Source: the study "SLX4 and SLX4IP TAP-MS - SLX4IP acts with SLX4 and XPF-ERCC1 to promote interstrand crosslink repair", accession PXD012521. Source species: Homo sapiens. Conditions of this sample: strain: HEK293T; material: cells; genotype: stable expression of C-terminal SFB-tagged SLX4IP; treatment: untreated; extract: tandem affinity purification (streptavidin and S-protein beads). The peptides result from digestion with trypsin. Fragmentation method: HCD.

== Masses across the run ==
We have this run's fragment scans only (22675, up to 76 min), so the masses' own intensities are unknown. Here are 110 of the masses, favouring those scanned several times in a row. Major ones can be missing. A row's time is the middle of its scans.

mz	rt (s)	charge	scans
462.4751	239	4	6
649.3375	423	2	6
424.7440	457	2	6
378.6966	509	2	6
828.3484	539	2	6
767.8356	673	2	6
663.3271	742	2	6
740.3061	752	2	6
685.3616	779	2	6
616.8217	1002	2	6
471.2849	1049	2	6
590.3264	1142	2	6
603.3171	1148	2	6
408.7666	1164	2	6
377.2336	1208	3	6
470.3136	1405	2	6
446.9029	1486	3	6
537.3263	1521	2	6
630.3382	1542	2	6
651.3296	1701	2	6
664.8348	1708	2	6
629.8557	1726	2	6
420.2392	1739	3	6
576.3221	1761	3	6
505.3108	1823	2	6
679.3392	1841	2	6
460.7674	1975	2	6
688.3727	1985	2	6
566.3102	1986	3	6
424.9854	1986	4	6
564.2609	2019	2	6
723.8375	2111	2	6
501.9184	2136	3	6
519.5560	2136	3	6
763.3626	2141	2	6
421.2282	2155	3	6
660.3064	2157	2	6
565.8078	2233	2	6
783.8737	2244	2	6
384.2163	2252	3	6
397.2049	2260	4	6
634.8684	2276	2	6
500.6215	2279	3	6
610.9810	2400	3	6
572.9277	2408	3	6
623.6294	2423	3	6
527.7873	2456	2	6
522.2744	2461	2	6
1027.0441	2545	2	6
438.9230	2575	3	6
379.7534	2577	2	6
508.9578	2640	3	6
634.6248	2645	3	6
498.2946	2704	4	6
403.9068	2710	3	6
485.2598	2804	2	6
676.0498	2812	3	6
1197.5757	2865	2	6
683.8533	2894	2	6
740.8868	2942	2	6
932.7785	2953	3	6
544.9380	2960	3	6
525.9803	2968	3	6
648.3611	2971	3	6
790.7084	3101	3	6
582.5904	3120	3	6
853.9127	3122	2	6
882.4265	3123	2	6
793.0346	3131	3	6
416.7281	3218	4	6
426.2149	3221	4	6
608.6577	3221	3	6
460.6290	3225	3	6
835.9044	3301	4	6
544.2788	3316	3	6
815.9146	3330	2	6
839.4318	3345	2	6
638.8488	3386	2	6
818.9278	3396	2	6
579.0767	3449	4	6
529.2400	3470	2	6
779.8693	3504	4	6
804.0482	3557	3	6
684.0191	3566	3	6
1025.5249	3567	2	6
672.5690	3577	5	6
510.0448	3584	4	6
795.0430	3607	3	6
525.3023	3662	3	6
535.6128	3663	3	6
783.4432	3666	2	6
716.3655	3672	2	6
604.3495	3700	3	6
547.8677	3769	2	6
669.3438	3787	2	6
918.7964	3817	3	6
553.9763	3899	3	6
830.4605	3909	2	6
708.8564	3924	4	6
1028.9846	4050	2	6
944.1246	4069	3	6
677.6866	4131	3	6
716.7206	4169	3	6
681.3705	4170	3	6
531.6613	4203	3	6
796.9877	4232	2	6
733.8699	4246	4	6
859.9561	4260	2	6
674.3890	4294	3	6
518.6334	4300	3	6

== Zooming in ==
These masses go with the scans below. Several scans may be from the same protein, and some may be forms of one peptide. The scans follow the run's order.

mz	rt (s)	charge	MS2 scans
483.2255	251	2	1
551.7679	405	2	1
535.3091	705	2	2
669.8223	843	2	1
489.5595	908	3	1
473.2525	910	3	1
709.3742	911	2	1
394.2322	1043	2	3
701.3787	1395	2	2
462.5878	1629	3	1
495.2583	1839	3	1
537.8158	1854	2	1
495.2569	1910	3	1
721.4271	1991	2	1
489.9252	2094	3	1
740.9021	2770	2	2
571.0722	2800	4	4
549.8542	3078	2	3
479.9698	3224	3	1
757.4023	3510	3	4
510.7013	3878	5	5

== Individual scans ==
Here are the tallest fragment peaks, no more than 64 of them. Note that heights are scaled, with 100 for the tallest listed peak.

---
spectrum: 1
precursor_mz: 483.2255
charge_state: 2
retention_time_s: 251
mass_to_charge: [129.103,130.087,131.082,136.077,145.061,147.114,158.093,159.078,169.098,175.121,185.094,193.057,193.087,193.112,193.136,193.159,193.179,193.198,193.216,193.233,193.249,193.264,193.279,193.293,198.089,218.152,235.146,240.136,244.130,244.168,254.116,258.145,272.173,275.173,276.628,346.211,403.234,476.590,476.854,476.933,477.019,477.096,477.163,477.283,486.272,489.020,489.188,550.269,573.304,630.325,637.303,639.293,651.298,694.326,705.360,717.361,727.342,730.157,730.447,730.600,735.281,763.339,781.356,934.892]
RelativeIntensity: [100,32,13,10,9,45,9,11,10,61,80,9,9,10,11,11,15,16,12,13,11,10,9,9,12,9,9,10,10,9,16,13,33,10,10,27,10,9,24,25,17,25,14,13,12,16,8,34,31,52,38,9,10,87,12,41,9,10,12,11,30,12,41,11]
What each peak is:
129.10: y1-H2O
130.09: y1-NH3
147.11: y1
185.09: b2
244.13: a3
254.12: b3-H2O
258.15: y2-NH3
275.17: y2
346.21: y3
486.27: y5-CH4SO
550.27: y5
573.30: y6-CH4SO
630.33: y7-CH4SO
637.30: y6
694.33: y7
717.36: y8-CH4SO
763.34: y8-H2O
781.36: y8
Top candidate: (ac)-AASGSGM(ox)AQK (prob. 99%)

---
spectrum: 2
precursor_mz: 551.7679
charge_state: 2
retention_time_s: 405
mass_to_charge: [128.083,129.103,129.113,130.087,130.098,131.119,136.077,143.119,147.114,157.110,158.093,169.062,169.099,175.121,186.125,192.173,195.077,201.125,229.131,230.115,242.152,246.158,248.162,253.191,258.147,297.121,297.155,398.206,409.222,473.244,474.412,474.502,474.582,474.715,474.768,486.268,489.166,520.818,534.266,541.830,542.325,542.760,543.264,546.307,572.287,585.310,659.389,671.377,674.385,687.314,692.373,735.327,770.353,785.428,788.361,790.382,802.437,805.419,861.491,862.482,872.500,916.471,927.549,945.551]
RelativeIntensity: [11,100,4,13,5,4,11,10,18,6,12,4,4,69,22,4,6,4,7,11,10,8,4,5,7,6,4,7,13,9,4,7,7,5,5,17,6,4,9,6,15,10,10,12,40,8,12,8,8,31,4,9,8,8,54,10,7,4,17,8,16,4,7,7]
What each peak is:
129.11: R immonium
136.08: Y immonium
157.11: y1-H2O
158.09: y1-NH3
169.06: b2-H2O
175.12: y1
229.13: y2-NH3
246.16: y2
297.16: b3-H2O
398.21: b4-H2O
409.22: y3
542.76: precursor-H2O²⁺
543.26: precursor-H2O²⁺ 13C
572.29: y4
687.31: y5
770.35: y6-H2O
788.36: y6
Top candidate: EGKTDYYAR (prob. 98%)

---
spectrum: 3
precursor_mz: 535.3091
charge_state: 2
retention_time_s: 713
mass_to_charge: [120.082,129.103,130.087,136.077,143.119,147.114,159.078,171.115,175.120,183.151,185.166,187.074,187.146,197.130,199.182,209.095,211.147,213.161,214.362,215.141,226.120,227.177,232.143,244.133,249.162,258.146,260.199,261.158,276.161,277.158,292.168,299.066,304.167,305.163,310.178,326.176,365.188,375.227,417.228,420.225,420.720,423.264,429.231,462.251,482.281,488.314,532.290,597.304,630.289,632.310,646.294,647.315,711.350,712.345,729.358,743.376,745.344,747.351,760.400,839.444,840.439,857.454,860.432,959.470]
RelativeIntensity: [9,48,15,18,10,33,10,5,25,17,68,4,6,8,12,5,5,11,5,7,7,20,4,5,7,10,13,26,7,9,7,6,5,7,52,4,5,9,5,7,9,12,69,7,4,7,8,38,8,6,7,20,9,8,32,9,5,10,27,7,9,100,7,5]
What each peak is:
129.10: y1-H2O
130.09: y1-NH3
147.11: y1
183.15: internal IP-CO
185.17: a2
211.15: internal IP
213.16: b2
244.13: y2-NH3
261.16: y2
326.18: internal PLD
420.23: y7-H2O²⁺
420.72: y7-NH3²⁺
429.23: y7²⁺
462.25: b8²⁺
532.29: y4
597.30: internal PLDRD
630.29: y5-NH3
647.32: y5
711.35: internal PLDRDN
743.38: y6-NH3
760.40: y6
839.44: y7-H2O
857.45: y7
Top candidate: VIPLDRDNK (prob. 99%)

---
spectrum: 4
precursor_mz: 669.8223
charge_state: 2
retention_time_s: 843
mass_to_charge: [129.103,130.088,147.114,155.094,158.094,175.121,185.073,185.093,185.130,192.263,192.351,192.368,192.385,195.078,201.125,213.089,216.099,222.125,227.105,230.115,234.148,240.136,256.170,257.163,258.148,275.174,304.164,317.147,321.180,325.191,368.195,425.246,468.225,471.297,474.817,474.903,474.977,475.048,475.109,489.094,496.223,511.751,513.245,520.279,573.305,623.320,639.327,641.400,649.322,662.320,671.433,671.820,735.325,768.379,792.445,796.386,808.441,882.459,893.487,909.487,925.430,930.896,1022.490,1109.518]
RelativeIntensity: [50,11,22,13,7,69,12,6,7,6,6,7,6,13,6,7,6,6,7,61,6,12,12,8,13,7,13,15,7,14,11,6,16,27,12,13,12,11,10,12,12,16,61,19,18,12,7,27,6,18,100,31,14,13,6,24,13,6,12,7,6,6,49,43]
What each peak is:
129.10: y1-H2O
130.09: y1-NH3
147.11: y1
213.09: b2-NH3
230.12: b2
234.15: y2
317.15: b3
321.18: y3
511.75: y9²⁺
520.28: y5
649.32: y6
796.39: y7
925.43: y8
1022.49: y9
1109.52: y10
Top candidate: TQSPEFEAQSSK (prob. 99%)

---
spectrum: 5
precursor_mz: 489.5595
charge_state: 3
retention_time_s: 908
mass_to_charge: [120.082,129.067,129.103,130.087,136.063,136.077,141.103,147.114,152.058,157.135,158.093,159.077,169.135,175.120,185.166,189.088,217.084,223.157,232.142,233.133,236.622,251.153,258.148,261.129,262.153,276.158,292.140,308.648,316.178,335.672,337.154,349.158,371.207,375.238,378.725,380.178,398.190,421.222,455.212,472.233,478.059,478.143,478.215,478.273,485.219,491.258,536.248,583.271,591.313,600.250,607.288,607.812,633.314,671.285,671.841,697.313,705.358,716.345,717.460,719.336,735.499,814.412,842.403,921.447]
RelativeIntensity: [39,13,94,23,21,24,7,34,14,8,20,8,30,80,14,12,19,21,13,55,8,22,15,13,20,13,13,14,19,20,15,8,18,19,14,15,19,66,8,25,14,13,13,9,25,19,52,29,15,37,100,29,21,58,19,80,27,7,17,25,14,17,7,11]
What each peak is:
136.08: Y immonium
158.09: y1-NH3
175.12: y1
223.16: a2
251.15: b2
292.14: b5²⁺
349.16: b6²⁺
380.18: b3-H2O
398.19: b3
421.22: y3-CH4SO
455.21: b4
485.22: y3
536.25: y4-CH4SO
583.27: b5
600.25: y4
607.29: y5-CH4SO
633.31: b6-CH4SO
671.29: y5
697.31: b6
Top candidate: HIM(ox)GQNVADYM(ox)R (prob. 99%)

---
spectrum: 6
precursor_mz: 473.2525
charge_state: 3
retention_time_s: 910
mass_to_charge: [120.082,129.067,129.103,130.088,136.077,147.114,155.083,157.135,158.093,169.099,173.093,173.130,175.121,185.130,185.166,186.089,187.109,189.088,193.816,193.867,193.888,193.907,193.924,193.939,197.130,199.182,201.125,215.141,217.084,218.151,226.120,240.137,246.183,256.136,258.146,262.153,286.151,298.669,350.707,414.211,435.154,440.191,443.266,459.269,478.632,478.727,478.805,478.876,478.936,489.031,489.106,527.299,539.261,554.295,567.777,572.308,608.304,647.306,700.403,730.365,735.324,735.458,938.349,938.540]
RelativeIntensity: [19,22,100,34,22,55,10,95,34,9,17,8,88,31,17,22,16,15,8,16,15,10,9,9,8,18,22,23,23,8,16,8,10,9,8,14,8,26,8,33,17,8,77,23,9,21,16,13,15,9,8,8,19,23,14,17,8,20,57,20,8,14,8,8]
What each peak is:
129.10: y1-H2O
130.09: y1-NH3
147.11: y1
157.14: a2
185.13: b2
201.13: y2-NH3
218.15: y2
350.71: y6²⁺
435.15: internal SEW(diox)
443.27: y4
554.30: y5-H2O
567.78: y9²⁺
572.31: y5
608.30: y10-H2O²⁺
700.40: y6
Top candidate: ALVSEW(diox)KEPQAK (prob. 85%)

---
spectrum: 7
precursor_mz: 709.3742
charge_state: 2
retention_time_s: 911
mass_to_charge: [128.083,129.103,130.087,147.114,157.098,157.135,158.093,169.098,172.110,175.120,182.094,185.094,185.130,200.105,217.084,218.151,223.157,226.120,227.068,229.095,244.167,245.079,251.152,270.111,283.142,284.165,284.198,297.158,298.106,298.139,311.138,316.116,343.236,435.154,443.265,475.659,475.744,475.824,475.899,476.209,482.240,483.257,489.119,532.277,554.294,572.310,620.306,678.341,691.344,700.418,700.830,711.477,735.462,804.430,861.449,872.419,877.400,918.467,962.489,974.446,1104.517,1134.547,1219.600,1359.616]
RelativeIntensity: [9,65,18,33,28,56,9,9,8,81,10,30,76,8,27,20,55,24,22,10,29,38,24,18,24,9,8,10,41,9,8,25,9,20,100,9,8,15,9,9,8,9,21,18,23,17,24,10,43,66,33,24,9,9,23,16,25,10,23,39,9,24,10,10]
The same neutral mass and time as scan 6, whose b2, y2, y4, y5 and y6 are here too. So this is probably the same peptide, though this scan can't settle it alone.
What each peak is: none
Top candidate: none found

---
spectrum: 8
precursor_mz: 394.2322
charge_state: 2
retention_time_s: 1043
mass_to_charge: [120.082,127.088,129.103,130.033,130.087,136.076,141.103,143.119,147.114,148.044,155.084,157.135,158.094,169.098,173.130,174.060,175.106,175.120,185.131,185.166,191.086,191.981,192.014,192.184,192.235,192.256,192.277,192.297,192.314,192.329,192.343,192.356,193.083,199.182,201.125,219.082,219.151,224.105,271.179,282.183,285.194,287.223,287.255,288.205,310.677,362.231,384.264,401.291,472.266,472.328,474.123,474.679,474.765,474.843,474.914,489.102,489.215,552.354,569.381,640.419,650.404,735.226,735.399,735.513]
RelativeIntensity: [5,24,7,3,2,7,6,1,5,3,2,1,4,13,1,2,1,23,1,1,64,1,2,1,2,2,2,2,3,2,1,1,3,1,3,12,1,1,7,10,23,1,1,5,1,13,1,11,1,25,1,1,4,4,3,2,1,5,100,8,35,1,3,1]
What each peak is:
141.10: internal AP-CO
155.08: b2-CH4SO
158.09: y1-NH3
169.10: internal AP
175.12: y1
191.09: a2
219.08: b2
271.18: y2-NH3
282.18: internal API
285.19: y5²⁺
288.21: y2
362.23: precursor-CH4SO²⁺
384.26: y3-NH3
401.29: y3
552.35: y5-NH3
569.38: y5
640.42: y6
Top candidate: M(ox)AAPILR (prob. 50%); else M(ox)APAILR (prob. 45%)
These differ by one swap of neighbours.

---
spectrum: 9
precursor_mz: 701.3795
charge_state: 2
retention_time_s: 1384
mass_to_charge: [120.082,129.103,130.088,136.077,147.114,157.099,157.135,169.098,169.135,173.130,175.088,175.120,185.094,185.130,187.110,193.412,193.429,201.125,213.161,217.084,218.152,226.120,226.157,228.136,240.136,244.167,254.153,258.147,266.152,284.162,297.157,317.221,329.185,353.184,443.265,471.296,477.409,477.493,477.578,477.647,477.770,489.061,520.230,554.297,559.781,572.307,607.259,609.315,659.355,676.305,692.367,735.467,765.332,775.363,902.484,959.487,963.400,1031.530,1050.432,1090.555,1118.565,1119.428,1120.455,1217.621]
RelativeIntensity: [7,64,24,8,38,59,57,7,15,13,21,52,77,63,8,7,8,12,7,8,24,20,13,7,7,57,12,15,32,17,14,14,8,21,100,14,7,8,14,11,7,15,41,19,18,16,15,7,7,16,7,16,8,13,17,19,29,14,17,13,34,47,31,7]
Compared with scan 6, the neutral mass is about 15.99 Da lighter. Recurring here: that scan's b2, y1, y2, y4 and y5. Moved by the same mass, divided by the ion's charge: that scan's y9²⁺ to 559.78.
What each peak is:
129.10: y1-H2O
130.09: y1-NH3
147.11: y1
157.14: a2
185.13: b2
201.13: y2-NH3
218.15: y2
297.16: internal PQA
329.19: y3-NH3
443.27: y4
554.30: y5-H2O
559.78: y9²⁺
572.31: y5
609.32: y10²⁺
692.37: precursor-H2O²⁺
902.48: y7
959.49: b8
1031.53: y8
1118.57: y9
1217.62: y10
Top candidate: ALVSEW(ox)KEPQAK (prob. 75%)

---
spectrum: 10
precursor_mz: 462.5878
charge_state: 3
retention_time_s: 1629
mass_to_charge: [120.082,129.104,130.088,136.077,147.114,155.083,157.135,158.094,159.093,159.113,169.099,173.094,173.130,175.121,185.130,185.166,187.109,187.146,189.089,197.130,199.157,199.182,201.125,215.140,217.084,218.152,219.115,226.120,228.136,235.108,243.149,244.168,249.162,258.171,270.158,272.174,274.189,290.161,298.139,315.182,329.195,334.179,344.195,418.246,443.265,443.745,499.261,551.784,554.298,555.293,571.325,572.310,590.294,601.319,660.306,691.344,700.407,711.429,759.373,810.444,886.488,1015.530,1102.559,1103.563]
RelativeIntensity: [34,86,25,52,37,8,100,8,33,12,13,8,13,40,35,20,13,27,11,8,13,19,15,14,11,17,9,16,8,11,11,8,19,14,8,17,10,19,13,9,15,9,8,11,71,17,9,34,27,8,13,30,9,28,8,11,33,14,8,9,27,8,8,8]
Relative to scan 6, the neutral mass is about 31.99 Da lighter. Shared peaks include that scan's b2, y1, y2, y4, y5 and y6. Moved by the same mass, divided by the ion's charge: that scan's y9²⁺ to 551.78.
What each peak is:
129.10: y1-H2O
130.09: y1-NH3
147.11: y1
157.14: a2
159.09: W immonium
159.11: internal VS-CO
169.10: internal VS-H2O
185.13: b2
187.11: internal VS
189.09: internal SE-CO
201.13: y2-NH3
217.08: internal SE
218.15: y2
226.12: internal PQ
315.18: internal WK
443.27: y4
443.75: y7²⁺
499.26: y8-H2O²⁺
551.78: y9²⁺
554.30: y5-H2O
572.31: y5
601.32: y10²⁺
700.41: y6
886.49: y7
1015.53: y8
1102.56: y9
1103.56: y9 13C
Top candidate: ALVSEWKEPQAK (prob. 99%)

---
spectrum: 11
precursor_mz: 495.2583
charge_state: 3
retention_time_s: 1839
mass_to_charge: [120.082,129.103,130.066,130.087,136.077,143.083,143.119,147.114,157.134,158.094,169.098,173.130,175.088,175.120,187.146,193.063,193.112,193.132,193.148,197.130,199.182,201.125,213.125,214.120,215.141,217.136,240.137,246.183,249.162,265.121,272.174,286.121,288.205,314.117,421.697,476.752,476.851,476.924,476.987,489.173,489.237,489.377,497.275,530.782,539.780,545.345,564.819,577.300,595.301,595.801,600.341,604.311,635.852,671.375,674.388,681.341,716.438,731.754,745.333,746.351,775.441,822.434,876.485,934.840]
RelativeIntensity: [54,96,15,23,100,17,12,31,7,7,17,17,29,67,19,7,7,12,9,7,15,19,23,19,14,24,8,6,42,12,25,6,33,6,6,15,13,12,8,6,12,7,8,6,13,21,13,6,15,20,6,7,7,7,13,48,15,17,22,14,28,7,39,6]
What each peak is:
136.08: Y immonium
158.09: y1-NH3
175.12: y1
249.16: a2
288.21: y2
530.78: y8-H2O²⁺
539.78: y8²⁺
545.35: y4
595.30: y9-H2O²⁺
595.80: y9-H2O²⁺ 13C
604.31: y9²⁺
674.39: y5
775.44: y6
876.49: y7
Top candidate: LYEW(ox)TTEKELR (prob. 90%)

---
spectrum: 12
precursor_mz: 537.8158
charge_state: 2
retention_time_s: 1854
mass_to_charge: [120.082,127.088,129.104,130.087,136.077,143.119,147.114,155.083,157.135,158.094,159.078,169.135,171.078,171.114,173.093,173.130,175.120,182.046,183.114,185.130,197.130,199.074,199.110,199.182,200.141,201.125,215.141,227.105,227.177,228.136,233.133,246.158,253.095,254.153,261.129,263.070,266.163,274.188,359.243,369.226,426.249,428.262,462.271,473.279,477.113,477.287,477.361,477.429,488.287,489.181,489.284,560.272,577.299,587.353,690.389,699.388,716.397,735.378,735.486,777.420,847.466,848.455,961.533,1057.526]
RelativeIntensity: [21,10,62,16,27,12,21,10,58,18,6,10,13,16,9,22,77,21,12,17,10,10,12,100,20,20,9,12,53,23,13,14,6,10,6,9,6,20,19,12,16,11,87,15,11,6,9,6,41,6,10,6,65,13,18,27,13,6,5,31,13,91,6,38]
What each peak is:
157.14: internal LA-CO
158.09: y1-NH3
159.08: internal AS
173.13: internal SI-CO
175.12: y1
183.11: internal SI-H2O
185.13: internal LA
199.18: a2
201.13: internal SI
227.18: b2
274.19: y2
462.27: y4
560.27: y5-NH3
577.30: y5
690.39: y6
777.42: y7
848.46: y8
961.53: y9
Top candidate: LLASIN(deam)STVR (prob. 99%)

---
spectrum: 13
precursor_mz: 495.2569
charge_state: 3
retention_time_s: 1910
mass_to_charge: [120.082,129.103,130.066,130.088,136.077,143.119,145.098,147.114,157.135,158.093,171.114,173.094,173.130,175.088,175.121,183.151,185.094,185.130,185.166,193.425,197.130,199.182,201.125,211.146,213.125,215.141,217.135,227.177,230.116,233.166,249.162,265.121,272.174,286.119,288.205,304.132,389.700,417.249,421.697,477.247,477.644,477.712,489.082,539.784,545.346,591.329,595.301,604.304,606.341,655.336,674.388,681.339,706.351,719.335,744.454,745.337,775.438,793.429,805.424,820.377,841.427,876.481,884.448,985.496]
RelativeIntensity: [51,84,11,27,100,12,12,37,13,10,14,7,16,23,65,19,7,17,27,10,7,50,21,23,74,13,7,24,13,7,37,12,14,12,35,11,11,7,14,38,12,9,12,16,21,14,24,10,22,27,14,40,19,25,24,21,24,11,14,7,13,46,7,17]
Same precursor as scan 11. Shared peaks include scan 11's y1, y2, y4, y5, y6, y7, y8²⁺ and y9²⁺.
What each peak is:
136.08: Y immonium
158.09: y1-NH3
175.12: y1
249.16: a2
288.21: y2
417.25: y3
539.78: y8²⁺
545.35: y4
595.30: y9-H2O²⁺
604.30: y9²⁺
674.39: y5
775.44: y6
876.48: y7
Top candidate: LYEW(ox)TTEKELR (prob. 90%)

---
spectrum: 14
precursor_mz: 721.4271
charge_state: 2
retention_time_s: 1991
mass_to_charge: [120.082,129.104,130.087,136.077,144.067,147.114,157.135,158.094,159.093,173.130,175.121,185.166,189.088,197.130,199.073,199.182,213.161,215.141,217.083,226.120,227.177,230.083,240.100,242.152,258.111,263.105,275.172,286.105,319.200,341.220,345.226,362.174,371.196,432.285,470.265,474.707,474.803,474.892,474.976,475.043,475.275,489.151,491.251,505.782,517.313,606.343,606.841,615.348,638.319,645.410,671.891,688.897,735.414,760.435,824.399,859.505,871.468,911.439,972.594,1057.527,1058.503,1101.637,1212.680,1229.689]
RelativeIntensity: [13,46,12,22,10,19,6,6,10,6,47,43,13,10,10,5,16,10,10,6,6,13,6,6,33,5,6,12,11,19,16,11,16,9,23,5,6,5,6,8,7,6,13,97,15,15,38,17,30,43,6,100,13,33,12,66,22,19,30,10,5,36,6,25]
What each peak is:
158.09: y1-NH3
175.12: y1
185.17: a2
213.16: b2
240.10: internal QE-H2O
242.15: internal IQ
258.11: internal QE
341.22: b3
371.20: internal IQE
470.27: b4
517.31: y5
606.34: y11-H2O²⁺
606.84: y11-NH3²⁺
615.35: y11²⁺
645.41: y6
671.89: y12²⁺
760.44: y7
859.51: y8
972.59: y9
1101.64: y10
1212.68: y11-NH3
1229.69: y11
Top candidate: VIQEIVDKSGVVR (prob. 99%)

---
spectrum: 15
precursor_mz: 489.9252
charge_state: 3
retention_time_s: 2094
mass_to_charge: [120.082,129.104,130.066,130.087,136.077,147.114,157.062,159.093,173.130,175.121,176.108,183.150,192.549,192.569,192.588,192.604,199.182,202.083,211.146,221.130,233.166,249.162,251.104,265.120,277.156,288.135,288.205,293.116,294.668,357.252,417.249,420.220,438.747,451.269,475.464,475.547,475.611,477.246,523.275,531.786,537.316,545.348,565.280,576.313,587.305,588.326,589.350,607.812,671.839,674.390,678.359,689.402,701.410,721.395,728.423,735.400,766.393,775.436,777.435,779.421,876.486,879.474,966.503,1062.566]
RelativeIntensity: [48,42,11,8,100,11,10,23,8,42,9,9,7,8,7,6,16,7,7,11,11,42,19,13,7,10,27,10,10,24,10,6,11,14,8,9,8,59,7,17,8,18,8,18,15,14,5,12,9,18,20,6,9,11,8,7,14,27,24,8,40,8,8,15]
Relative to scan 13, this peptide measures about 16.00 Da lighter. Recurring here: scan 13's y1, y2, y3, y4, y5, y6 and y7. Moved by the same mass, divided by the ion's charge: scan 13's y8²⁺ to 531.79.
What each peak is:
136.08: Y immonium
159.09: W immonium
175.12: y1
249.16: a2
265.12: internal YE-CO
277.16: b2
288.14: internal WT
288.21: y2
293.12: internal YE
417.25: y3
438.75: y7²⁺
523.28: y8-NH3²⁺
531.79: y8²⁺
545.35: y4
587.31: y9-H2O²⁺
674.39: y5
775.44: y6
876.49: y7
1062.57: y8
Top candidate: LYEWTTEKELR (prob. 99%)

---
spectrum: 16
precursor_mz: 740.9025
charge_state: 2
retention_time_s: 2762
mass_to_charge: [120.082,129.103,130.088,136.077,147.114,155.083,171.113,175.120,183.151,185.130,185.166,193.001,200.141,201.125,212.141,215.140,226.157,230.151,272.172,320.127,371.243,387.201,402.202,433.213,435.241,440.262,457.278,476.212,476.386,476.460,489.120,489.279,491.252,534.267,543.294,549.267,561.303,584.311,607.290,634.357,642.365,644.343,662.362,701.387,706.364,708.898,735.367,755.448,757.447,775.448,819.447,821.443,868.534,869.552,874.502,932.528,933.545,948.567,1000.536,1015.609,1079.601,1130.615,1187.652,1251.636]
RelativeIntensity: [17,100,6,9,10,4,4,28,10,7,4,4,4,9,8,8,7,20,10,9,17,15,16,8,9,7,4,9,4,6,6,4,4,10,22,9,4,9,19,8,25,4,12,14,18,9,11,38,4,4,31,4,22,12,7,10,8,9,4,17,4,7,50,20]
What each peak is:
120.08: F immonium
175.12: y1
212.14: b2-H2O
230.15: b2
320.13: internal GDF
371.24: y3-CH4SO
402.20: b4
433.21: internal GDFI
435.24: y3
543.29: y5-CH4SO
549.27: b5
607.29: y5
634.36: a6
642.37: y6-CH4SO
644.34: b6-H2O
662.36: b6
706.36: y6
708.90: precursor-CH4SO²⁺
755.45: y7-CH4SO
775.45: b7
819.45: y7
868.53: y8-CH4SO
874.50: b8
932.53: y8
1079.60: y9
1187.65: y11-CH4SO
1251.64: y11
Top candidate: TKGDFILVGDLM(ox)R (prob. 99%)

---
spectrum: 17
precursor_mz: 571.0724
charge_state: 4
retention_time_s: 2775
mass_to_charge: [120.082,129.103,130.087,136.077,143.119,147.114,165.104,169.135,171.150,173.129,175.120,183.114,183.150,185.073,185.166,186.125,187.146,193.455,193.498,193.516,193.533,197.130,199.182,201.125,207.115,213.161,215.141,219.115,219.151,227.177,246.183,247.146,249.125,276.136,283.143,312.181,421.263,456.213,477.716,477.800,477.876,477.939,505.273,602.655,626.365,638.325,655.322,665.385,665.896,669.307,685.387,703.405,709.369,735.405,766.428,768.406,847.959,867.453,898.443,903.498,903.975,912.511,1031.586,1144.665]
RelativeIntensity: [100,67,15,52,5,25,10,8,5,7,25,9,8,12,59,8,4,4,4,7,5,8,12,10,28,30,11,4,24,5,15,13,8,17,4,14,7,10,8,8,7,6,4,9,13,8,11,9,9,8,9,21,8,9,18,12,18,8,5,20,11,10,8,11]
What each peak is:
120.08: F immonium
129.10: y1-H2O
130.09: y1-NH3
136.08: Y immonium
147.11: y1
173.13: internal TV-CO
183.11: internal TV-H2O
185.17: a2
186.13: internal GK
201.13: internal TV
213.16: b2
219.15: internal VF-CO
246.18: y2
247.15: internal VF
276.14: internal FQ
685.39: y6-H2O
703.41: y6
766.43: y14²⁺
847.96: y15²⁺
1031.59: y9
1144.67: y10
Top candidate: IVVFQYSDGKLQTVAEKEVK (prob. 99%)

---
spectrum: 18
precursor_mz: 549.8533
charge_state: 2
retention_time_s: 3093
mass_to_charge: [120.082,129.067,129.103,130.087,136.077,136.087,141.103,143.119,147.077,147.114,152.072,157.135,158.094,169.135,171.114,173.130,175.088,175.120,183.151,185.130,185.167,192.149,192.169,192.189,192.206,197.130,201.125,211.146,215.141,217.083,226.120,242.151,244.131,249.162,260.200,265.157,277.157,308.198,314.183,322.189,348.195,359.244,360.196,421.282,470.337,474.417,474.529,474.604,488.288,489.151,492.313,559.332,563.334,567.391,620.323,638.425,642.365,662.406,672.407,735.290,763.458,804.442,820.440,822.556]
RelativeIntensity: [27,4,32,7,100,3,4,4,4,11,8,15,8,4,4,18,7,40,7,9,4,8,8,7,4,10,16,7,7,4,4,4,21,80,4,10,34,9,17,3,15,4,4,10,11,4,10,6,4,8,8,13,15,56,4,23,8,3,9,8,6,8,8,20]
What each peak is:
129.10: y1-H2O
130.09: y1-NH3
136.08: Y immonium
147.11: y1
157.14: internal LA-CO
183.15: internal PI-CO
185.13: internal LA
211.15: internal PI
249.16: a2
260.20: y2
277.16: b2
308.20: internal PPI
348.20: b3
421.28: internal PPII
470.34: y4
567.39: y5
638.43: y6
822.56: y8
Top candidate: YLAIAPPIIK (prob. 99%)

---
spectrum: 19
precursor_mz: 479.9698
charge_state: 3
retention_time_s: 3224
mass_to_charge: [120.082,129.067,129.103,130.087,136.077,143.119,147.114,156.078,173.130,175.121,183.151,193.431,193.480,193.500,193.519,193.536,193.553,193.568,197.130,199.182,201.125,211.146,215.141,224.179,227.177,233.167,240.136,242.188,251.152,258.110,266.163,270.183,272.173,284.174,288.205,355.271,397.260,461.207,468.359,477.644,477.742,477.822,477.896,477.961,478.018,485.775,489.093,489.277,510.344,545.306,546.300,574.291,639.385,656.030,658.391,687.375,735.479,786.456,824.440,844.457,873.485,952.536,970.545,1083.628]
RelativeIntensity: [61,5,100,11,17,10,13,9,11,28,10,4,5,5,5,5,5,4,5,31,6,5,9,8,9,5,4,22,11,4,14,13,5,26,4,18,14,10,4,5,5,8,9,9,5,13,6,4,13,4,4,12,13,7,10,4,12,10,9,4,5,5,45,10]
What each peak is:
120.08: F immonium
129.10: y1-H2O
130.09: y1-NH3
147.11: y1
199.18: a2
227.18: b2
266.16: y2-H2O
284.17: y2
355.27: b3
397.26: y3
461.21: internal PSFE
468.36: b4
485.78: y8²⁺
510.34: y4
574.29: internal PSFEL
639.39: y5
687.38: internal PSFELL
786.46: y6
873.49: y7
952.54: y8-H2O
970.55: y8
1083.63: y9
Top candidate: ILKLPSFELLHK (prob. 99%)

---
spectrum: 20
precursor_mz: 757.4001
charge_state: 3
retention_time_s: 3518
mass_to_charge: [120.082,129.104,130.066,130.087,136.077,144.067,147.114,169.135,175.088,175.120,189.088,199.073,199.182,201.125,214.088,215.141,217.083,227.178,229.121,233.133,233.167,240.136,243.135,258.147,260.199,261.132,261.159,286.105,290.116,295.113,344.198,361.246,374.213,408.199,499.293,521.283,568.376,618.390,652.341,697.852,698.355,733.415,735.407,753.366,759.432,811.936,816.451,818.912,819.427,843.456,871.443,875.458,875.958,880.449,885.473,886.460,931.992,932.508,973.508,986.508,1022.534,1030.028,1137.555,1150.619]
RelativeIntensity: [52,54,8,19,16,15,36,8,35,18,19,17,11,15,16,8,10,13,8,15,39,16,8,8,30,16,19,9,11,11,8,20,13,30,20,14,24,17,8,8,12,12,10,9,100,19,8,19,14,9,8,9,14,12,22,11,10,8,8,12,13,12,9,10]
What each peak is:
120.08: F immonium
129.10: y1-H2O
130.09: y1-NH3
147.11: y1
233.17: a2
240.14: internal GTV-H2O
258.15: internal GTV
260.20: y2
261.16: b2
344.20: b3-CH4SO
361.25: y3
374.21: internal M(ox)LL
408.20: b3
521.28: b4
618.39: y6
697.85: y12²⁺
698.36: y12²⁺ 13C
733.42: y7
753.37: y13-H2O²⁺
816.45: y8-CH4SO
818.91: y14²⁺
843.46: y15-CH4SO²⁺
875.46: y15²⁺
875.96: y15²⁺ 13C
880.45: y8
931.99: y16²⁺
1137.56: y10
Top candidate: LFM(ox)LLLEKEEQM(ox)DGTVTLK (prob. 99%)

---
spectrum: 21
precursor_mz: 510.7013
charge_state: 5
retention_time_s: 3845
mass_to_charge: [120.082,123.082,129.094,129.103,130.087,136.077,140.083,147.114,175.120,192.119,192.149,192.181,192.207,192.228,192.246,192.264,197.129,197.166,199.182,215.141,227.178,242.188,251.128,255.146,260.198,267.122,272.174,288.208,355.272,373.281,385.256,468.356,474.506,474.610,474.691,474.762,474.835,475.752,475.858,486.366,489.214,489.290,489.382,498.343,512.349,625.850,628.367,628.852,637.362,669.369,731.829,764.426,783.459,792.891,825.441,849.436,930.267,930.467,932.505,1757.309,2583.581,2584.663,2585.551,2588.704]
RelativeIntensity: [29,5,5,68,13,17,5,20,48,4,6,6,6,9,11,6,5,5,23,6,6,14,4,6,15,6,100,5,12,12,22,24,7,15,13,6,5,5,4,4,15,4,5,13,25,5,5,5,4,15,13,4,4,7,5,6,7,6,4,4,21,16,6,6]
Compared with scan 19, this peptide measures about 1111.58 Da heavier. Shared peaks include that scan's b2, b3 and b4.
What each peak is:
120.08: F immonium
175.12: y1
199.18: a2
227.18: b2
255.15: y2-NH3
272.17: y2
355.27: b3
385.26: y3
468.36: b4
498.34: y4
Top candidate: ILKLPSFELLHKEM(ox)LGGEIIPR (prob. 90%)

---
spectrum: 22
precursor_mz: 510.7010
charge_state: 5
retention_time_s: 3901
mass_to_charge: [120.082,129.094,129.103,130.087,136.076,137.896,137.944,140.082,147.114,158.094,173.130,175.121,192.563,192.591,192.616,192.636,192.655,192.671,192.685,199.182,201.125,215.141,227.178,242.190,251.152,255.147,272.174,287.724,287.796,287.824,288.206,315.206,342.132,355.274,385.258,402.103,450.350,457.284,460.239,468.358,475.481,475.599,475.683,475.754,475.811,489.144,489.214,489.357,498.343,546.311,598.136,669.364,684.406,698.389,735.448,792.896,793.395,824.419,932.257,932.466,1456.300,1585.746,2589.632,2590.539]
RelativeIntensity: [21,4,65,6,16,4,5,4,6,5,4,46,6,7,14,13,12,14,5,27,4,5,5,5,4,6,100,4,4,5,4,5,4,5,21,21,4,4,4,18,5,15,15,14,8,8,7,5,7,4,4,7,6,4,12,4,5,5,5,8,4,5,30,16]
The same precursor as scan 21. Shared peaks include that scan's b2, b3, b4, y1, y2, y3 and y4.
What each peak is:
120.08: F immonium
158.09: y1-NH3
175.12: y1
199.18: a2
227.18: b2
255.15: y2-NH3
272.17: y2
355.27: b3
385.26: y3
450.35: b4-H2O
468.36: b4
498.34: y4
684.41: y6
Top candidate: ILKLPSFELLHKEM(ox)LGGEIIPR (prob. 90%)

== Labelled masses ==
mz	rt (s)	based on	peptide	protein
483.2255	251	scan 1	(ac)-AASGSGM(ox)AQK	COPS5
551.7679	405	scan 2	EGKTDYYAR	RPL5
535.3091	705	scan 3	VIPLDRDNK	DDB1
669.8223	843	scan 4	TQSPEFEAQSSK	ZNF768
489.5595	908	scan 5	HIM(ox)GQNVADYM(ox)R	RPL5
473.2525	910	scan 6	ALVSEW(diox)KEPQAK	DDB1
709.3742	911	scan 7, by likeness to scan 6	ALVSEW(diox)KEPQAK	DDB1
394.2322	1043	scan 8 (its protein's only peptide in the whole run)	M(ox)AAPILR (uncertain)	YARS2, if the peptide is right (rests on one peptide)
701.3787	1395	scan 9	ALVSEW(ox)KEPQAK (uncertain)	DDB1, if the peptide is right
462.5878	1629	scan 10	ALVSEWKEPQAK	DDB1
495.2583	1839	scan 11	LYEW(ox)TTEKELR	DDB1
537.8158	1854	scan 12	LLASIN(deam)STVR	DDB1
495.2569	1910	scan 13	LYEW(ox)TTEKELR	DDB1
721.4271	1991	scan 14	VIQEIVDKSGVVR	FXR1 (or a close relative)
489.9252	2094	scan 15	LYEWTTEKELR	DDB1
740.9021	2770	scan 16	TKGDFILVGDLM(ox)R	DDB1
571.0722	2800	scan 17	IVVFQYSDGKLQTVAEKEVK	DDB1
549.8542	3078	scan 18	YLAIAPPIIK	DDB1
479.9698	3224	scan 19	ILKLPSFELLHK	DDB1
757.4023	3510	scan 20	LFM(ox)LLLEKEEQM(ox)DGTVTLK	DDB1
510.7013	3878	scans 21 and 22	ILKLPSFELLHKEM(ox)LGGEIIPR	DDB1

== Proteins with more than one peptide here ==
- Scans 2 and 5: 2 peptides of Large ribosomal subunit protein uL18 (RPL5, P46777). These scans cover residues 25-33 and 198-209 of its 297 residues.
- Scans 3, 6, 10, 11, 12, 13, 15, 16, 17, 18, 19, 20, 21 and 22: 10 peptides of DNA damage-binding protein 1 (DDB1, Q16531). These scans cover residues 142-150, 245-254, 280-298, 485-496, 568-589, 848-867, 880-900 and 916-928 of its 1140 residues. Scan 9 may belong here too.